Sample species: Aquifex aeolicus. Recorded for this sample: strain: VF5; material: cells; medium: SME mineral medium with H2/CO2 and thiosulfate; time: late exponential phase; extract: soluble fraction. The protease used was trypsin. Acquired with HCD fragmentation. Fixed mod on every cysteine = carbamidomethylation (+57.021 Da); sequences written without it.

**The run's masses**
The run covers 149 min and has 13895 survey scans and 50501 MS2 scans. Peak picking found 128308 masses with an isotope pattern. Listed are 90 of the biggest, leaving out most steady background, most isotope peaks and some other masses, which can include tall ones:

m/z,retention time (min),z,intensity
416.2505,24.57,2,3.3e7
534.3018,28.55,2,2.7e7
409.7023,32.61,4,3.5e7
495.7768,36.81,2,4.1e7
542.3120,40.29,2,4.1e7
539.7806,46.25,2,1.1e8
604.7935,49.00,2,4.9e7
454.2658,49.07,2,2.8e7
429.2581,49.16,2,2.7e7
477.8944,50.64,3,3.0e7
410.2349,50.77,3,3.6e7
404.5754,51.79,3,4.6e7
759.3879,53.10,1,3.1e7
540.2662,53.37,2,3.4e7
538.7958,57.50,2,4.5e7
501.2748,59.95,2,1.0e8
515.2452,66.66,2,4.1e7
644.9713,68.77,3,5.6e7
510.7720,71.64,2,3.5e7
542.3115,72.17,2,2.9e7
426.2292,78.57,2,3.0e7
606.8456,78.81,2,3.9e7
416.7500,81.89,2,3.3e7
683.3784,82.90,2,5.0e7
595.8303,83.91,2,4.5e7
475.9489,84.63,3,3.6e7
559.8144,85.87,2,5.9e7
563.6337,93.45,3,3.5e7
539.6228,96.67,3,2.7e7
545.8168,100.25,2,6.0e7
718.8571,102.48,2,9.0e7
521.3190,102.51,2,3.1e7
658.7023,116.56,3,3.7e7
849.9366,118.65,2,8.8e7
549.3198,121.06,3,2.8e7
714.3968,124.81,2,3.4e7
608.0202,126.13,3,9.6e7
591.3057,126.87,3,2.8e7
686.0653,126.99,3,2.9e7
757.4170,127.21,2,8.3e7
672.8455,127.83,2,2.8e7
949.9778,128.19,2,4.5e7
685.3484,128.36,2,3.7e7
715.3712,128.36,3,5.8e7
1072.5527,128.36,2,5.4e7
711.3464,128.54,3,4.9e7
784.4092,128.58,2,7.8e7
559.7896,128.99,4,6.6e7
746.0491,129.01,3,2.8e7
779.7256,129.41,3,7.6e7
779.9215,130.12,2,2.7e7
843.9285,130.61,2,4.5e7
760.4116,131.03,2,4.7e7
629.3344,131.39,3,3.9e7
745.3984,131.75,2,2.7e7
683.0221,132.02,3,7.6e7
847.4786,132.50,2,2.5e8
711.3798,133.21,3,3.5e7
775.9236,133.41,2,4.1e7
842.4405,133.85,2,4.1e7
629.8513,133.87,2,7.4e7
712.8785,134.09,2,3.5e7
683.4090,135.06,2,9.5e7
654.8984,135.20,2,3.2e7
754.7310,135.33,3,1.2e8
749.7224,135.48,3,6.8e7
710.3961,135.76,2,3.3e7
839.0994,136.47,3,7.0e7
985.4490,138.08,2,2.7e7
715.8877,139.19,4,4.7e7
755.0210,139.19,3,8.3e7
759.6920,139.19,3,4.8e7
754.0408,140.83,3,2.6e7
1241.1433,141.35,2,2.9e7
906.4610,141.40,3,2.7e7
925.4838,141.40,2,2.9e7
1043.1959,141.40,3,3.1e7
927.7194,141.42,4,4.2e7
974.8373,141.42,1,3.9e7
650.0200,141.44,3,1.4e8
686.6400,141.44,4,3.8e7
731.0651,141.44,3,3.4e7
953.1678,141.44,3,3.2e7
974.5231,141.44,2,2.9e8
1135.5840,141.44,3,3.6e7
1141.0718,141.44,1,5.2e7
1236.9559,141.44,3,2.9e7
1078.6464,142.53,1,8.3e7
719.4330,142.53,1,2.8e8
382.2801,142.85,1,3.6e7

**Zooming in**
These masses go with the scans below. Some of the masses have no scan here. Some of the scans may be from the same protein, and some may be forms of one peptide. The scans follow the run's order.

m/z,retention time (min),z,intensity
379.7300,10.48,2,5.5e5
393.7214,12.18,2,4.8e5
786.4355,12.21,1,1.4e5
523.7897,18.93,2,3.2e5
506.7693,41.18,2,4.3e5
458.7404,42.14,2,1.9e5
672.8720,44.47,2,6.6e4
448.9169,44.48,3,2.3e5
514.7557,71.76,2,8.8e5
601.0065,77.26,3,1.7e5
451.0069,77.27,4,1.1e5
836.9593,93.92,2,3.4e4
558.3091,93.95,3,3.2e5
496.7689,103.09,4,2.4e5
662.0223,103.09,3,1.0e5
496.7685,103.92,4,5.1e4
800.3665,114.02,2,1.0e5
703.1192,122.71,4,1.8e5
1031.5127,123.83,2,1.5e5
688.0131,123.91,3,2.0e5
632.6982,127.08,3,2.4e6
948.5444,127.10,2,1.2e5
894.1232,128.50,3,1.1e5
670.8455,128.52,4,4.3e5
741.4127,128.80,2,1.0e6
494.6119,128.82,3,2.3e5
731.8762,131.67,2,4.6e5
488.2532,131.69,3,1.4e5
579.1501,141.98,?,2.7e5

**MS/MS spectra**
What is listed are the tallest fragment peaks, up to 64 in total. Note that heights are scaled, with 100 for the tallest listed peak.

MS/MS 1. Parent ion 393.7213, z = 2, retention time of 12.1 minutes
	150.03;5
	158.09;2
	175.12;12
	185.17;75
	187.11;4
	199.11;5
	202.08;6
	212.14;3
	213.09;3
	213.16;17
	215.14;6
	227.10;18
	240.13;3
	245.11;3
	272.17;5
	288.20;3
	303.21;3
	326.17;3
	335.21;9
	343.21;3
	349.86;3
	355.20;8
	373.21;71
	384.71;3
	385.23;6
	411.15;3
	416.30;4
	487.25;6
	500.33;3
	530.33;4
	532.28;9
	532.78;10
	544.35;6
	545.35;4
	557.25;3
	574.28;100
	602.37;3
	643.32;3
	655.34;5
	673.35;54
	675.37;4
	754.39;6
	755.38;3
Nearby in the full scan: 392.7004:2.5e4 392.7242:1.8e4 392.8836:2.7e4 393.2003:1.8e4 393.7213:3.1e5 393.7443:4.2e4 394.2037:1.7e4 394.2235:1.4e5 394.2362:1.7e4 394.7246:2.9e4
Peptide: IVSNPEK, probability 95%
From: Putative arsenical pump-driving ATPase 1 (arsA1, O66908)
Peak identities:
185.17 → a2+
187.11 → internal VS
199.11 → internal PE-CO
202.08 → internal SN
213.16 → b2+
227.10 → internal PE
355.20 → y3-H2O+
373.21 → y3+
487.25 → y4+
557.25 → y5-NH3+
574.28 → y5+
655.34 → y6-H2O+
673.35 → y6+

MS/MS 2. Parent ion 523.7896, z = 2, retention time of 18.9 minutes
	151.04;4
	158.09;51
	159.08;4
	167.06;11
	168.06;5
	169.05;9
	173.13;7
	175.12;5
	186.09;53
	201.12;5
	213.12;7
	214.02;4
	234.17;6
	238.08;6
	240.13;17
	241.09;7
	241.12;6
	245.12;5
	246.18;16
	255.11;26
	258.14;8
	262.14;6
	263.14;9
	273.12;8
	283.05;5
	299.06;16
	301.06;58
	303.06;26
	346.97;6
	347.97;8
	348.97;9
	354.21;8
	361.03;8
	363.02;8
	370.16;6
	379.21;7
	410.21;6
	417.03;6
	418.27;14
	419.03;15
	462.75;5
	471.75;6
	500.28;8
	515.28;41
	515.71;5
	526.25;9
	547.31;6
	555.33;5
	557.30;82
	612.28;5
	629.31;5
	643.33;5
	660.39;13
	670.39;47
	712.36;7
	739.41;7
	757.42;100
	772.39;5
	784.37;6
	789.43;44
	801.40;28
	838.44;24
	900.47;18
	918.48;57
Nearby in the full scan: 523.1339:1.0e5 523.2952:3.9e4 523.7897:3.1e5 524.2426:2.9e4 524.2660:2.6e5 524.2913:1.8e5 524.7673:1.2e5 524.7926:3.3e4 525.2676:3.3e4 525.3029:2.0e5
Peptide: KEELETAVK, probability 99%
From: 6-carboxyhexanoate--CoA ligase (bioW, O67575)
Peak identities:
201.12 → y4-NH3++
240.13 → b2-H2O+
241.12 → b2-NH3+
246.18 → y2+
258.14 → b2+
370.16 → b3-NH3+
418.27 → y4+
515.28 → precursor-NH3++
547.31 → y5+
612.28 → b5-NH3+
629.31 → b5+
660.39 → y6+
784.37 → b7-NH3+
789.43 → y7+
801.40 → b7+
900.47 → b8+
918.48 → y8+

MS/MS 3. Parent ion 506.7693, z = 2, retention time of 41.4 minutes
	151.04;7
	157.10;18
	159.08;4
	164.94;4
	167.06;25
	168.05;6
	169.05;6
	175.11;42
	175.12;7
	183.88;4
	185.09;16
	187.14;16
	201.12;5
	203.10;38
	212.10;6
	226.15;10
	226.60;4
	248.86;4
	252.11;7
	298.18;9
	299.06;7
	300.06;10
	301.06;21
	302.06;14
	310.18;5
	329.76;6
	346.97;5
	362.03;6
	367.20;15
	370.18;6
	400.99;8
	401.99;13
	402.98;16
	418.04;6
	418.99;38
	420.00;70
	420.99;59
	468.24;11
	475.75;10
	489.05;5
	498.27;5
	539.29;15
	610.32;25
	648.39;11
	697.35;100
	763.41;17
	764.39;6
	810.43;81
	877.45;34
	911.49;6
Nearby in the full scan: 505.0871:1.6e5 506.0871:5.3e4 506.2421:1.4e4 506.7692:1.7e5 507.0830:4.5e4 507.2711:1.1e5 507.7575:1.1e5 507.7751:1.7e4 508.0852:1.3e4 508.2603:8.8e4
Peptide: TTISAATGYK, probability 99%
From: Putative arsenical pump-driving ATPase 1 (arsA1, O66908)
Peak identities:
159.08 → internal SA
175.11 → a2+
185.09 → b2-H2O+
201.12 → internal IS
203.10 → b2+
298.18 → b3-H2O+
310.18 → y2+
367.20 → y3+
468.24 → y4+
539.29 → y5+
610.32 → y6+
697.35 → y7+
810.43 → y8+
911.49 → y9+

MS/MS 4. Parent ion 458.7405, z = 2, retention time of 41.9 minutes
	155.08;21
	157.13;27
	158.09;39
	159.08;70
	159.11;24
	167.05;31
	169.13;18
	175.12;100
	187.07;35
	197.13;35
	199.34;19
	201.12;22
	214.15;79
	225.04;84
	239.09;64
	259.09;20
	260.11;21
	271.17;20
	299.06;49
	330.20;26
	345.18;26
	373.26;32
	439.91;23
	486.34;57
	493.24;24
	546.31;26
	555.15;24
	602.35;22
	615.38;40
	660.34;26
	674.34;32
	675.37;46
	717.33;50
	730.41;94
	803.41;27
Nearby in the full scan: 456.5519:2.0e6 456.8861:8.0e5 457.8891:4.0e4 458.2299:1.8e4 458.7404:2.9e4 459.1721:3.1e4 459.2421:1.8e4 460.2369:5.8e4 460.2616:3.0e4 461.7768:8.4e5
Peptide: GEDEIVVR, probability 99%
From: Putative arsenical pump-driving ATPase 1 (arsA1, O66908)
Peak identities:
158.09 → y1-NH3+
159.08 → a2+
175.12 → y1+
187.07 → b2+
373.26 → y3+
486.34 → y4+
615.38 → y5+
730.41 → y6+

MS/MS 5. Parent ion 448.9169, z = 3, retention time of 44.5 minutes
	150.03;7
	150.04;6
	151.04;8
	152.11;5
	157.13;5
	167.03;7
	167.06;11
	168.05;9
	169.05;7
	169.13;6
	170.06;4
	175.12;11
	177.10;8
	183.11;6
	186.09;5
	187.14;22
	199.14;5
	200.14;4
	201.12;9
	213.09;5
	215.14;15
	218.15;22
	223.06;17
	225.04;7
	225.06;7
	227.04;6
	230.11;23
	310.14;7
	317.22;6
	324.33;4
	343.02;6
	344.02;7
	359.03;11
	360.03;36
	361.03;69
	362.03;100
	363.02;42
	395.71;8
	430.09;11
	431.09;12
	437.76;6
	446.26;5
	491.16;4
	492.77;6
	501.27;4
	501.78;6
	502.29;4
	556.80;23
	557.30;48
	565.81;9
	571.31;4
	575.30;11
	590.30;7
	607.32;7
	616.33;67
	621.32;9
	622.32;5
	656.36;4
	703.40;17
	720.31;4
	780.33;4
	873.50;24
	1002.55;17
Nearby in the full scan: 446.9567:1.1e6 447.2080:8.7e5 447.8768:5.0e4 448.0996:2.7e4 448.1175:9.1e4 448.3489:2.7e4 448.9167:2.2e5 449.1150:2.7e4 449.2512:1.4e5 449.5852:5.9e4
Peptide: LTQEGIKEEVAK, probability 99%
From: 6-carboxyhexanoate--CoA ligase (bioW, O67575)
Peak identities:
187.14 → a2+
200.14 → y2-H2O+
201.12 → y2-NH3+
215.14 → b2+
218.15 → y2+
317.22 → y3+
446.26 → y4+
492.77 → y9-H2O++
501.78 → y9++
556.80 → y10-H2O++
557.30 → y5-H2O+
565.81 → y10++
575.30 → y5+
607.32 → y11-H2O++
616.33 → y11++
703.40 → y6+
873.50 → y8+
1002.55 → y9+

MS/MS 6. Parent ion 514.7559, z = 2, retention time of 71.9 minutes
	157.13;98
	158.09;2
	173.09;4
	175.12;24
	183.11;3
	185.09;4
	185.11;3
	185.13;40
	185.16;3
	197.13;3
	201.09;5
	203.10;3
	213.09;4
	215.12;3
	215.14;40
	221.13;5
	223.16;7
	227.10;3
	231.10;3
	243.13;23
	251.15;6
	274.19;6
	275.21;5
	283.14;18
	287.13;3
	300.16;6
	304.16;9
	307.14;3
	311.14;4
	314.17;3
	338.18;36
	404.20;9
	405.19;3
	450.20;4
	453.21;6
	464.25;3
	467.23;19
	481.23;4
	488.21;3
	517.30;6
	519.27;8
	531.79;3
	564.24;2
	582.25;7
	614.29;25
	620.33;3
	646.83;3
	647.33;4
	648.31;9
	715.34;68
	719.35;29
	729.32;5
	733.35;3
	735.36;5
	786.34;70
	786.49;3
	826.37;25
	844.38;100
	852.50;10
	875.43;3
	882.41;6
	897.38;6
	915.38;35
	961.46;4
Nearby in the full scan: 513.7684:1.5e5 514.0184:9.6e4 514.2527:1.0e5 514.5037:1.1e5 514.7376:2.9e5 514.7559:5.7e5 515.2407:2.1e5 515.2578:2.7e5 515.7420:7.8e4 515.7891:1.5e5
Peptide: ALETFYER, probability 99%
From: Putative arsenical pump-driving ATPase 1 (arsA1, O66908)
Peak identities:
157.13 → a2+
158.09 → y1-NH3+
175.12 → y1+
185.13 → b2+
215.14 → internal LE-CO
243.13 → internal LE
283.14 → internal FY-CO
287.13 → y2-NH3+
304.16 → y2+
311.14 → internal FY
314.17 → b3+
450.20 → y3-NH3+
467.23 → y3+
614.29 → y4+
715.34 → y5+
826.37 → y6-H2O+
844.38 → y6+

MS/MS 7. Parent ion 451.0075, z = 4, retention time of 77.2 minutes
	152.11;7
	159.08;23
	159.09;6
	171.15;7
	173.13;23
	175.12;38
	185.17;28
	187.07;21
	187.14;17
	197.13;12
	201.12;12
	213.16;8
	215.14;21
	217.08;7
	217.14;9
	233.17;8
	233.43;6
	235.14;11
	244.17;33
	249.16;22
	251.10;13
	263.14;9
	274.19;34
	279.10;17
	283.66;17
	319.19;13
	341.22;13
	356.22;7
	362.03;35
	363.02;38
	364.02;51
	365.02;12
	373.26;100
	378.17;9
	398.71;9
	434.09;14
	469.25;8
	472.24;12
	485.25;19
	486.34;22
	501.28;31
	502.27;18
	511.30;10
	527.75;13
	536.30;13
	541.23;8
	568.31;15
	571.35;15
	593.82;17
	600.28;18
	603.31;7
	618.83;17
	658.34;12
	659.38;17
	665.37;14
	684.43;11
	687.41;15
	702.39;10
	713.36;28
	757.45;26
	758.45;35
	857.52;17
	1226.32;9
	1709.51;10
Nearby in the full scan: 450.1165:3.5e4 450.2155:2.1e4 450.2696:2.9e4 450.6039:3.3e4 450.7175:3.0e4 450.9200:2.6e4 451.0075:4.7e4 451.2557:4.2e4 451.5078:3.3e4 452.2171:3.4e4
Compared with scan 4, this peptide measures about 884.53 Da heavier. Shared peaks include scan 4's y1+, y3+ and y4+.
Peptide: KESISLVKGEDEIVVR, probability 90%
From: Putative arsenical pump-driving ATPase 1 (arsA1, O66908)
Peak identities:
175.12 → y1+
274.19 → y2+
373.26 → y3+
486.34 → y4+
536.30 → b10++
593.82 → b11++
658.34 → b12++
757.45 → b7+

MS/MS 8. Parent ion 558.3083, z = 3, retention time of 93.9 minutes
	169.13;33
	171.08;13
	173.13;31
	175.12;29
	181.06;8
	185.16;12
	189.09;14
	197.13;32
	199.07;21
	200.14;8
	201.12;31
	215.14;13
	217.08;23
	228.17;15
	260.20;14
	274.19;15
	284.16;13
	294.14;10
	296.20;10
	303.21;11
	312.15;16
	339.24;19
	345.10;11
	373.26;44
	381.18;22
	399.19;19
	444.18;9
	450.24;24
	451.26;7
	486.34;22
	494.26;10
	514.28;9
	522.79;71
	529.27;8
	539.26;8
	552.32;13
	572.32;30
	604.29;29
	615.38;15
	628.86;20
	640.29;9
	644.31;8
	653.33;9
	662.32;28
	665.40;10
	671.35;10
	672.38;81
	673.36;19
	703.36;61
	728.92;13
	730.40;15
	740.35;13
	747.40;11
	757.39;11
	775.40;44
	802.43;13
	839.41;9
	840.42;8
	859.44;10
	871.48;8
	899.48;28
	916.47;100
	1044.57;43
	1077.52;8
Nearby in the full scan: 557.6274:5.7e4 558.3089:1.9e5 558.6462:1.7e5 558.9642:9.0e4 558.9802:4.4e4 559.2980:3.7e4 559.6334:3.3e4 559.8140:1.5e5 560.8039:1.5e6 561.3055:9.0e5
Compared with scan 7, this peptide measures about 128.10 Da lighter. The peaks in common include scan 7's y1+, y2+, y3+ and y4+.
Peptide: ESISLVKGEDEIVVR, probability 99%
From: Putative arsenical pump-driving ATPase 1 (arsA1, O66908)
Peak identities:
173.13 → internal SI-CO
175.12 → y1+
189.09 → a2+
199.07 → b2-H2O+
201.12 → internal SI
217.08 → b2+
228.17 → internal VK
274.19 → y2+
312.15 → b3-H2O+
373.26 → y3+
399.19 → b4-H2O+
486.34 → y4+
514.28 → y9-NH3++
522.79 → y9++
572.32 → y10++
615.38 → y5+
628.86 → y11++
672.38 → y12++
728.92 → y13++
730.40 → y6+
859.44 → y7+
916.47 → y8+
1044.57 → y9+

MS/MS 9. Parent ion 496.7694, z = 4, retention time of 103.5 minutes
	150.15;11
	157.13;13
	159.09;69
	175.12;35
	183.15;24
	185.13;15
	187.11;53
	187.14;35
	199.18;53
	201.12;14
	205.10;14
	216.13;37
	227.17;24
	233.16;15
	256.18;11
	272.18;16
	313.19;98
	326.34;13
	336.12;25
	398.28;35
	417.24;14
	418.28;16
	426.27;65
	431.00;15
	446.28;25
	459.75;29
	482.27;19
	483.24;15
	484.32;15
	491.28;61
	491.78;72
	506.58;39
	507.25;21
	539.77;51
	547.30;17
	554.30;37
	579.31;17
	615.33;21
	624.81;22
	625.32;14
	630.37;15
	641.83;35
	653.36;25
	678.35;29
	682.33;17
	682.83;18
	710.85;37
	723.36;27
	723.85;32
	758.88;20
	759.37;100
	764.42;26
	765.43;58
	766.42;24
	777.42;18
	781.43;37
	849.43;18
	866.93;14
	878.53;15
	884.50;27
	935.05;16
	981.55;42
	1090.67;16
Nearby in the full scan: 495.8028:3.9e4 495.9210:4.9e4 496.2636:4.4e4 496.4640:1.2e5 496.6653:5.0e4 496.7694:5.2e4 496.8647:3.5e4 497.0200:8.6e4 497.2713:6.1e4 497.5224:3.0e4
Peptide: LAQLIYGDEPPDKIFHK, probability 99%
From: Putative arsenical pump-driving ATPase 1 (arsA1, O66908)
Peak identities:
157.13 → a2+
185.13 → b2+
313.19 → b3+
336.12 → internal YGD
398.28 → a4+
426.27 → b4+
482.27 → y8-H2O++
491.28 → y8++
491.78 → y8++ isotope
641.83 → y11++
723.36 → y12++
884.50 → y7+
981.55 → y8+

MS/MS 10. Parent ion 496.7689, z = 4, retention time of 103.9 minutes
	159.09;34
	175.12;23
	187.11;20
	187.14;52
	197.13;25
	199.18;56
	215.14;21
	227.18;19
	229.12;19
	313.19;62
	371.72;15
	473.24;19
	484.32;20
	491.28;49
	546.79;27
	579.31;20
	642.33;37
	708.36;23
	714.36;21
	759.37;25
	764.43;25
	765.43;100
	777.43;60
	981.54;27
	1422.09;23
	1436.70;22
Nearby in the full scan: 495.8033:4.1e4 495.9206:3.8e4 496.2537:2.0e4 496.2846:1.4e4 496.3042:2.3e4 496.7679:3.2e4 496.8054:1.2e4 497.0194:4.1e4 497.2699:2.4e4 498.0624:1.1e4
Same precursor as scan 9 and at about the same time. Recurring here: scan 9's b3+, y8+ and y8++.
Peptide: LAQLIYGDEPPDKIFHK, probability 60%; other, probability 40%
From: Putative arsenical pump-driving ATPase 1 (arsA1, O66908), if the peptide is right
Peak identities:
313.19 → b3+
491.28 → y8++
546.79 → y9-H2O++
714.36 → y12-H2O++
777.43 → b14++
981.54 → y8+

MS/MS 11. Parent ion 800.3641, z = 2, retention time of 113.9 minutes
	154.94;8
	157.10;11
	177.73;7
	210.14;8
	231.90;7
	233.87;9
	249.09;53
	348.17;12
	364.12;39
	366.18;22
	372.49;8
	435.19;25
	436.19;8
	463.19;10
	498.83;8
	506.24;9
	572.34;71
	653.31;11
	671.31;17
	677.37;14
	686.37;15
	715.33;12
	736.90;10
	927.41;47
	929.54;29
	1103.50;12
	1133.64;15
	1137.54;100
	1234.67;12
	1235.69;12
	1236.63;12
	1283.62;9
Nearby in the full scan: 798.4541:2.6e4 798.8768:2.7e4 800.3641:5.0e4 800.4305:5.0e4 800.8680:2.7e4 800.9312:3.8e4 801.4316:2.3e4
Peptide: M(ox)TDVPLPDEEYFK, probability 90%
From: Putative arsenical pump-driving ATPase 1 (arsA1, O66908)
Peak identities:
249.09 → b2+
364.12 → b3+
435.19 → a4+
463.19 → b4+
715.33 → y5+
927.41 → y7+
1137.54 → y9+
1236.63 → y10+
Likely co-fragmented peptide: EVHTGFPFIPGSAIK (2+, m/z 800.43): b3+ 366.18, y6+ 572.34, b6+ 671.31, y9+ 929.54, y11+ 1133.64

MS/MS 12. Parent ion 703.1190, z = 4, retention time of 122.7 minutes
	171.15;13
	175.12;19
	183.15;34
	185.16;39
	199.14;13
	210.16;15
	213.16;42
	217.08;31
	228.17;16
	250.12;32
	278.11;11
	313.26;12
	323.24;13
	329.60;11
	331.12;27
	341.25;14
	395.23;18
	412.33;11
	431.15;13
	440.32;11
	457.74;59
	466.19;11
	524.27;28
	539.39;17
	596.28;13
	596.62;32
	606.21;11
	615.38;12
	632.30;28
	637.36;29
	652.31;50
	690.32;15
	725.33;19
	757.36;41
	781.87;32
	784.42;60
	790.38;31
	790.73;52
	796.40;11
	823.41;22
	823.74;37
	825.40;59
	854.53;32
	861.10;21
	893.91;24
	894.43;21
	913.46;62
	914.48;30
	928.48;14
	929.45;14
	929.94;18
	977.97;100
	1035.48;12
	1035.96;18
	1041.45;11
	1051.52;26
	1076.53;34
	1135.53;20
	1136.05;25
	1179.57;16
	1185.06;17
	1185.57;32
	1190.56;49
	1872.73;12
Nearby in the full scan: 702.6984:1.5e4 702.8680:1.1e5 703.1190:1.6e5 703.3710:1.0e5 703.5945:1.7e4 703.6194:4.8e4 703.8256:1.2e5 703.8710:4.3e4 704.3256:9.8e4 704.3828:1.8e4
Peptide: KVIVVSLDPAHSLADSFDVPEEERR isolated at M+1, probability 99%
From: Putative arsenical pump-driving ATPase 1 (arsA1, O66908)
Peak identities:
171.15 → internal VV-CO
175.12 → y1+
185.16 → internal VI-CO
199.14 → internal VV
210.16 → b2-H2O+
213.16 → internal VI
228.17 → b2+
313.26 → a3+
323.24 → b3-H2O+
341.25 → b3+
412.33 → a4+
440.32 → b4+
457.74 → y7++
539.39 → b5+
596.28 → y15+++
596.62 → y15+++ isotope
632.30 → y10++
652.31 → y17+++
725.33 → y12++
757.36 → y20+++
781.87 → y13++
790.38 → y21+++
823.41 → y22+++
825.40 → y14++
854.53 → b8+
861.10 → y23+++
893.91 → y15++
914.48 → y7+
929.45 → y16++
977.97 → y17++
1035.48 → y18++
1135.53 → y20++
1185.06 → y21++

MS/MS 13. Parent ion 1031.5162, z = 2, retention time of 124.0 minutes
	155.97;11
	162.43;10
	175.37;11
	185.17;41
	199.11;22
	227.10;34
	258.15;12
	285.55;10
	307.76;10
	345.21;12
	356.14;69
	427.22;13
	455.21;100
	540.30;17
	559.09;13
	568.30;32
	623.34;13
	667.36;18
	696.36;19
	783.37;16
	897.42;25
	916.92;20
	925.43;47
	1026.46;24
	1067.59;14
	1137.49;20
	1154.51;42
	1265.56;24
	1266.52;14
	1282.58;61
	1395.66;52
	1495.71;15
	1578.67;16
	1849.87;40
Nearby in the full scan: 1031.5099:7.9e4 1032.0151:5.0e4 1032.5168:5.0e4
Peptide: VIPEEVIQQENCSFLEK, probability 99%
From: Putative arsenical pump-driving ATPase 1 (arsA1, O66908)
Peak identities:
185.17 → a2+
199.11 → internal PE-CO
227.10 → internal PE
258.15 → y2-H2O+
356.14 → internal PEE
455.21 → internal PEEV
568.30 → b5+
623.34 → y5+
667.36 → b6+
696.36 → internal PEEVIQ
783.37 → y6+
897.42 → y7+
916.92 → y15-NH3++
925.43 → y15++
1026.46 → y8+
1137.49 → y9-NH3+
1154.51 → y9+
1265.56 → y10-NH3+
1282.58 → y10+
1395.66 → y11+
1849.87 → y15+

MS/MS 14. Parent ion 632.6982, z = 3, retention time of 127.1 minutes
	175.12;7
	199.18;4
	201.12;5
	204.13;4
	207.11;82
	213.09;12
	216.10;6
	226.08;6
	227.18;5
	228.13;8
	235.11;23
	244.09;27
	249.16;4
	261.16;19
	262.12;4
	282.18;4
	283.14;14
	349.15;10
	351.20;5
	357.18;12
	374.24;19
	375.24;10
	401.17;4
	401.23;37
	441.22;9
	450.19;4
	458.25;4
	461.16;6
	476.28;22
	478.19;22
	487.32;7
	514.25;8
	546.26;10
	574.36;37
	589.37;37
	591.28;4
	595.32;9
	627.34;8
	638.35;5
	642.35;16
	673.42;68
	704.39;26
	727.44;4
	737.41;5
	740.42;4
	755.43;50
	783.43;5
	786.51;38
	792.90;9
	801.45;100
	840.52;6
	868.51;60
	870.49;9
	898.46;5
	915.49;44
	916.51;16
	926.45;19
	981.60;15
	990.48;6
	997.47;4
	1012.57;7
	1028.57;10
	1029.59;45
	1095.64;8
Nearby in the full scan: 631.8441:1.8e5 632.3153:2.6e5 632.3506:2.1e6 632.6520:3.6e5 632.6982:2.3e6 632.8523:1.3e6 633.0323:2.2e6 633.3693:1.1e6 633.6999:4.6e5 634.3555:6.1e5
Peptide: LKGVDEILINPDITSIR, probability 99%
From: Putative arsenical pump-driving ATPase 1 (arsA1, O66908)
Peak identities:
175.12 → y1+
199.18 → internal IL-CO
201.12 → internal SI
213.09 → internal PD
227.18 → internal IL
228.13 → internal IN
282.18 → b3-NH3+
375.24 → y3+
401.17 → internal GVDE
401.23 → y7++
458.25 → y8++
476.28 → y4+
514.25 → internal PDITS
589.37 → y5+
627.34 → internal PDITSI
642.35 → b6+
704.39 → y6+
727.44 → a7+
737.41 → b7-H2O+
755.43 → b7+
783.43 → y7-H2O+
801.45 → y7+
840.52 → a8+
868.51 → b8+
898.46 → y8-NH3+
915.49 → y8+
981.60 → b9+
1028.57 → y9+
1095.64 → b10+
Likely co-fragmented peptide: SFNEIVSILNK (2+, m/z 632.35): b2+ 235.11, y2+ 261.16, b3+ 349.15, y3+ 374.24, b4+ 478.19, y4+ 487.32, y5+ 574.36, b5+ 591.28, y6+ 673.42, y7+ 786.51, y9+ 1029.59

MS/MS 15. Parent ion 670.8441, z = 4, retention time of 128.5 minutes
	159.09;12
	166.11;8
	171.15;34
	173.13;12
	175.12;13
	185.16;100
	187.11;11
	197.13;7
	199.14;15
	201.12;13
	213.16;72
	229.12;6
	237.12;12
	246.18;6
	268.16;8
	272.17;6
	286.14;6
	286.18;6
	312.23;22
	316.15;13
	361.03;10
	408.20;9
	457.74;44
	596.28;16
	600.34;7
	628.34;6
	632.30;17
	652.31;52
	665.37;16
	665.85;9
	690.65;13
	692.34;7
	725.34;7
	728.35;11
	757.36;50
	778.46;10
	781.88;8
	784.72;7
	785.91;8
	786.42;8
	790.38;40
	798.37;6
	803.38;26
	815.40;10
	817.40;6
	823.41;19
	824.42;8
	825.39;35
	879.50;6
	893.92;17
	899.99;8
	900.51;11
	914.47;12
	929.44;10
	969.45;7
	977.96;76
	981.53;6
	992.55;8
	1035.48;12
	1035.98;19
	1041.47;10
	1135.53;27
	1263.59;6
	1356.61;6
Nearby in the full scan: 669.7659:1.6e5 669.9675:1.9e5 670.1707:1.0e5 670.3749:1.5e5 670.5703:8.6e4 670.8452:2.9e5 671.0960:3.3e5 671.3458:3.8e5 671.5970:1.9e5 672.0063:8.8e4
Peptide: VIVVSLDPAHSLADSFDVPEEERR, probability 99%
From: Putative arsenical pump-driving ATPase 1 (arsA1, O66908)
Peak identities:
166.11 → y2++
171.15 → internal VV-CO
173.13 → internal SL-CO
175.12 → y1+
185.16 → a2+
187.11 → internal VS
197.13 → internal VP
199.14 → internal VV
201.12 → internal SL
213.16 → b2+
229.12 → internal LD
268.16 → internal VVS-H2O
286.18 → internal VVS
312.23 → b3+
316.15 → internal SLD
408.20 → y6++
457.74 → y7++
596.28 → y15+++
632.30 → y10++
652.31 → y17+++
690.65 → y18+++
725.34 → y12++
728.35 → y19+++
757.36 → y20+++
781.88 → y13++
790.38 → y21+++
798.37 → y6-NH3+
815.40 → y6+
823.41 → y22+++
825.39 → y14++
893.92 → y15++
914.47 → y7+
929.44 → y16++
969.45 → y17-NH3++
977.96 → y17++
1035.48 → y18++
1035.98 → y18++ isotope
1135.53 → y20++
1263.59 → y10+

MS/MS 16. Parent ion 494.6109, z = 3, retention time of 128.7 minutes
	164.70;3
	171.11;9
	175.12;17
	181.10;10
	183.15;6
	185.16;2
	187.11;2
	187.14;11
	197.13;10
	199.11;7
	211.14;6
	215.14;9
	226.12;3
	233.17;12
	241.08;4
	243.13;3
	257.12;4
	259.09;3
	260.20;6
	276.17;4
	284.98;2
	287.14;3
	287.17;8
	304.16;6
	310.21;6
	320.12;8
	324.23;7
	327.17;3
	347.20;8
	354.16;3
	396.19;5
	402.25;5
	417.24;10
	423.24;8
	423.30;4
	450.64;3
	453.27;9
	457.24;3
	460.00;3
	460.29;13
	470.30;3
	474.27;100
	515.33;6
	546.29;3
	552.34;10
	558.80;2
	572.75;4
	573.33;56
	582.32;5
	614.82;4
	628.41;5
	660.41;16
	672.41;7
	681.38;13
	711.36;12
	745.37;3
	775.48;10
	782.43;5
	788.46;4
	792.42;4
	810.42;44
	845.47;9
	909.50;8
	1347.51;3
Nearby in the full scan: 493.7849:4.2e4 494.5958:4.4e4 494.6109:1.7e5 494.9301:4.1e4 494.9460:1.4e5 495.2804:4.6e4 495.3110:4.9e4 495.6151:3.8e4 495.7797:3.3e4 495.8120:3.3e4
Peptide: VPLLEEEVVGLER, probability 99%
From: Putative arsenical pump-driving ATPase 1 (arsA1, O66908)
Peak identities:
171.11 → internal GL
175.12 → y1+
183.15 → internal PL-CO
197.13 → b2+
211.14 → internal PL
215.14 → internal LE-CO
241.08 → internal EE-H2O
243.13 → internal LE
259.09 → internal EE
287.14 → y2-NH3+
287.17 → y5++
304.16 → y2+
310.21 → b3+
324.23 → internal PLL
417.24 → y3+
423.30 → b4+
453.27 → internal PLLE
457.24 → y4-NH3+
474.27 → y4+
552.34 → b5+
573.33 → y5+
672.41 → y6+
681.38 → b6+
711.36 → internal PLLEEE
782.43 → a7+
792.42 → b7-H2O+
810.42 → b7+
909.50 → b8+

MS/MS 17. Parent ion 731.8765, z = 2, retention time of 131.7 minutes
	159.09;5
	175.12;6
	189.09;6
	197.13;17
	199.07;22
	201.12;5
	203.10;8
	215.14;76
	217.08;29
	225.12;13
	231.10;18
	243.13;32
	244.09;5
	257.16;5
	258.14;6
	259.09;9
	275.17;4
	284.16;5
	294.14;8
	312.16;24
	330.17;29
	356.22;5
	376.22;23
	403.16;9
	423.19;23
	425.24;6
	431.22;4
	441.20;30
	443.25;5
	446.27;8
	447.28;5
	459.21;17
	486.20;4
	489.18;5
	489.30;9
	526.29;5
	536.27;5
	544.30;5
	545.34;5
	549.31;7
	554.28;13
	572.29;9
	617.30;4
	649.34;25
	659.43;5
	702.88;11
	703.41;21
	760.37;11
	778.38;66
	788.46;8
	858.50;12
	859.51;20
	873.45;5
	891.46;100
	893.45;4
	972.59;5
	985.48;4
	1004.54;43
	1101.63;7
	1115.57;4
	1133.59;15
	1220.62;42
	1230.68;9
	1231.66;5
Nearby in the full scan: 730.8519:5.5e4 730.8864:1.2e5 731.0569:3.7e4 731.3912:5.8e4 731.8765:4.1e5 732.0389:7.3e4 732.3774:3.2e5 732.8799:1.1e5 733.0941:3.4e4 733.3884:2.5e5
Peptide: ELSEIIECLTQK, probability 99%
From: 6-carboxyhexanoate--CoA ligase (bioW, O67575)
Peak identities:
189.09 → internal SE-CO
199.07 → internal SE-H2O
201.12 → internal LS
215.14 → a2+
217.08 → internal SE
225.12 → b2-H2O+
243.13 → b2+
257.16 → y2-H2O+
258.14 → y2-NH3+
275.17 → y2+
312.16 → b3-H2O+
330.17 → b3+
356.22 → internal EII
376.22 → y3+
403.16 → internal IEC
431.22 → a4+
441.20 → b4-H2O+
443.25 → internal LSEI
459.21 → b4+
489.30 → y4+
544.30 → a5+
554.28 → b5-H2O+
572.29 → b5+
649.34 → y5+
760.37 → y6-H2O+
778.38 → y6+
873.45 → y7-H2O+
891.46 → y7+
1004.54 → y8+
1115.57 → y9-H2O+
1133.59 → y9+
1220.62 → y10+

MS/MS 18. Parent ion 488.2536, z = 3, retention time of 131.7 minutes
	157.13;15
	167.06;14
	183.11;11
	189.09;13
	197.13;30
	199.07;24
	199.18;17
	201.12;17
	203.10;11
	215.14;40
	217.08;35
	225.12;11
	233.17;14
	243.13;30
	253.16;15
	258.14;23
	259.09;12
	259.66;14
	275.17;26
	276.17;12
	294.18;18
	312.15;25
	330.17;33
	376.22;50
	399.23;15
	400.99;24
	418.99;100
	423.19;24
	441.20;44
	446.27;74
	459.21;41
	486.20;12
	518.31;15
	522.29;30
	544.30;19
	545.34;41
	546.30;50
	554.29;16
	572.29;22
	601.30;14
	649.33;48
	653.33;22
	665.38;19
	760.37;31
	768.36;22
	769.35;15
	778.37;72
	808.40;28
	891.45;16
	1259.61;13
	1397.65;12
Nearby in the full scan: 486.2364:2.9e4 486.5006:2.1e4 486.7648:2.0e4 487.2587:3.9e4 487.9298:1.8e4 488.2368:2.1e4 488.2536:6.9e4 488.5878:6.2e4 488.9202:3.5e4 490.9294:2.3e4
The same neutral mass as scan 17, at another charge and at about the same time. Recurring here: that scan's b3+, b4+, b5+, y2+, y3+, y5+, y6+ and y7+.
Peptide: ELSEIIECLTQK, probability 99%
From: 6-carboxyhexanoate--CoA ligase (bioW, O67575)
Peak identities:
215.14 → a2+
225.12 → b2-H2O+
243.13 → b2+
258.14 → y2-NH3+
275.17 → y2+
312.15 → b3-H2O+
330.17 → b3+
376.22 → y3+
441.20 → b4-H2O+
459.21 → b4+
544.30 → a5+
554.29 → b5-H2O+
572.29 → b5+
649.33 → y5+
760.37 → y6-H2O+
778.37 → y6+
891.45 → y7+
Likely co-fragmented peptide: IREFFDMDLFK (3+, m/z 487.58): y2+ 294.18, b3+ 399.23, y4+ 522.29, b4+ 546.30, y5+ 653.33, y6+ 768.36, b6+ 808.40

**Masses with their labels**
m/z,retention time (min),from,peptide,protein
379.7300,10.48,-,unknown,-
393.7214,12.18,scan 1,IVSNPEK,arsA1
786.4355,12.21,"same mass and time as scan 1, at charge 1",IVSNPEK,arsA1
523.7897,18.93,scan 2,KEELETAVK,bioW
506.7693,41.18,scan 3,TTISAATGYK,arsA1
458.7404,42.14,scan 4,GEDEIVVR,arsA1
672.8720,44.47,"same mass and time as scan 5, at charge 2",LTQEGIKEEVAK,bioW
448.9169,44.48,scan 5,LTQEGIKEEVAK,bioW
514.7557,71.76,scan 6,ALETFYER,arsA1
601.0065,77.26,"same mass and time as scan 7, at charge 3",KESISLVKGEDEIVVR,arsA1
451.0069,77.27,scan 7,KESISLVKGEDEIVVR,arsA1
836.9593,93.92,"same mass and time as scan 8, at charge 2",ESISLVKGEDEIVVR,arsA1
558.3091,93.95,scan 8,ESISLVKGEDEIVVR,arsA1
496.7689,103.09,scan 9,LAQLIYGDEPPDKIFHK,arsA1
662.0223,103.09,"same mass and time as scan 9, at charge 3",LAQLIYGDEPPDKIFHK,arsA1
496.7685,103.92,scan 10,LAQLIYGDEPPDKIFHK (uncertain),"arsA1, if the peptide is right"
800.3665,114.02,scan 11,M(ox)TDVPLPDEEYFK,arsA1
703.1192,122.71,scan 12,KVIVVSLDPAHSLADSFDVPEEERR isolated at M+1,arsA1
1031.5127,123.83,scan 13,VIPEEVIQQENCSFLEK,arsA1
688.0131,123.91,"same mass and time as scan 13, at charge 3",VIPEEVIQQENCSFLEK,arsA1
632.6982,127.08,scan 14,LKGVDEILINPDITSIR,arsA1
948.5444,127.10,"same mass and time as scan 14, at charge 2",LKGVDEILINPDITSIR,arsA1
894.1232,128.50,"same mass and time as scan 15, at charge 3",VIVVSLDPAHSLADSFDVPEEERR,arsA1
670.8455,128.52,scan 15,VIVVSLDPAHSLADSFDVPEEERR,arsA1
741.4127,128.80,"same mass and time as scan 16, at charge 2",VPLLEEEVVGLER,arsA1
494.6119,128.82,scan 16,VPLLEEEVVGLER,arsA1
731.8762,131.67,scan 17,ELSEIIECLTQK,bioW
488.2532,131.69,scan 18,ELSEIIECLTQK,bioW
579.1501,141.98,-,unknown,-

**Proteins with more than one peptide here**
- Scans 1, 3, 4, 6, 7, 8, 9, 11, 12, 13, 14, 15 and 16: 13 peptides of Putative arsenical pump-driving ATPase 1 (arsA1, O66908). These scans cover residues 15-24, 31-55, 179-223, 251-267, 291-303, 307-323 and 347-362 of its 396 residues. Scan 10 may belong here too.
- Scans 2, 5, 17 and 18: 3 peptides of 6-carboxyhexanoate--CoA ligase (bioW, O67575). These scans cover residues 26-34, 84-95 and 223-234 of its 240 residues.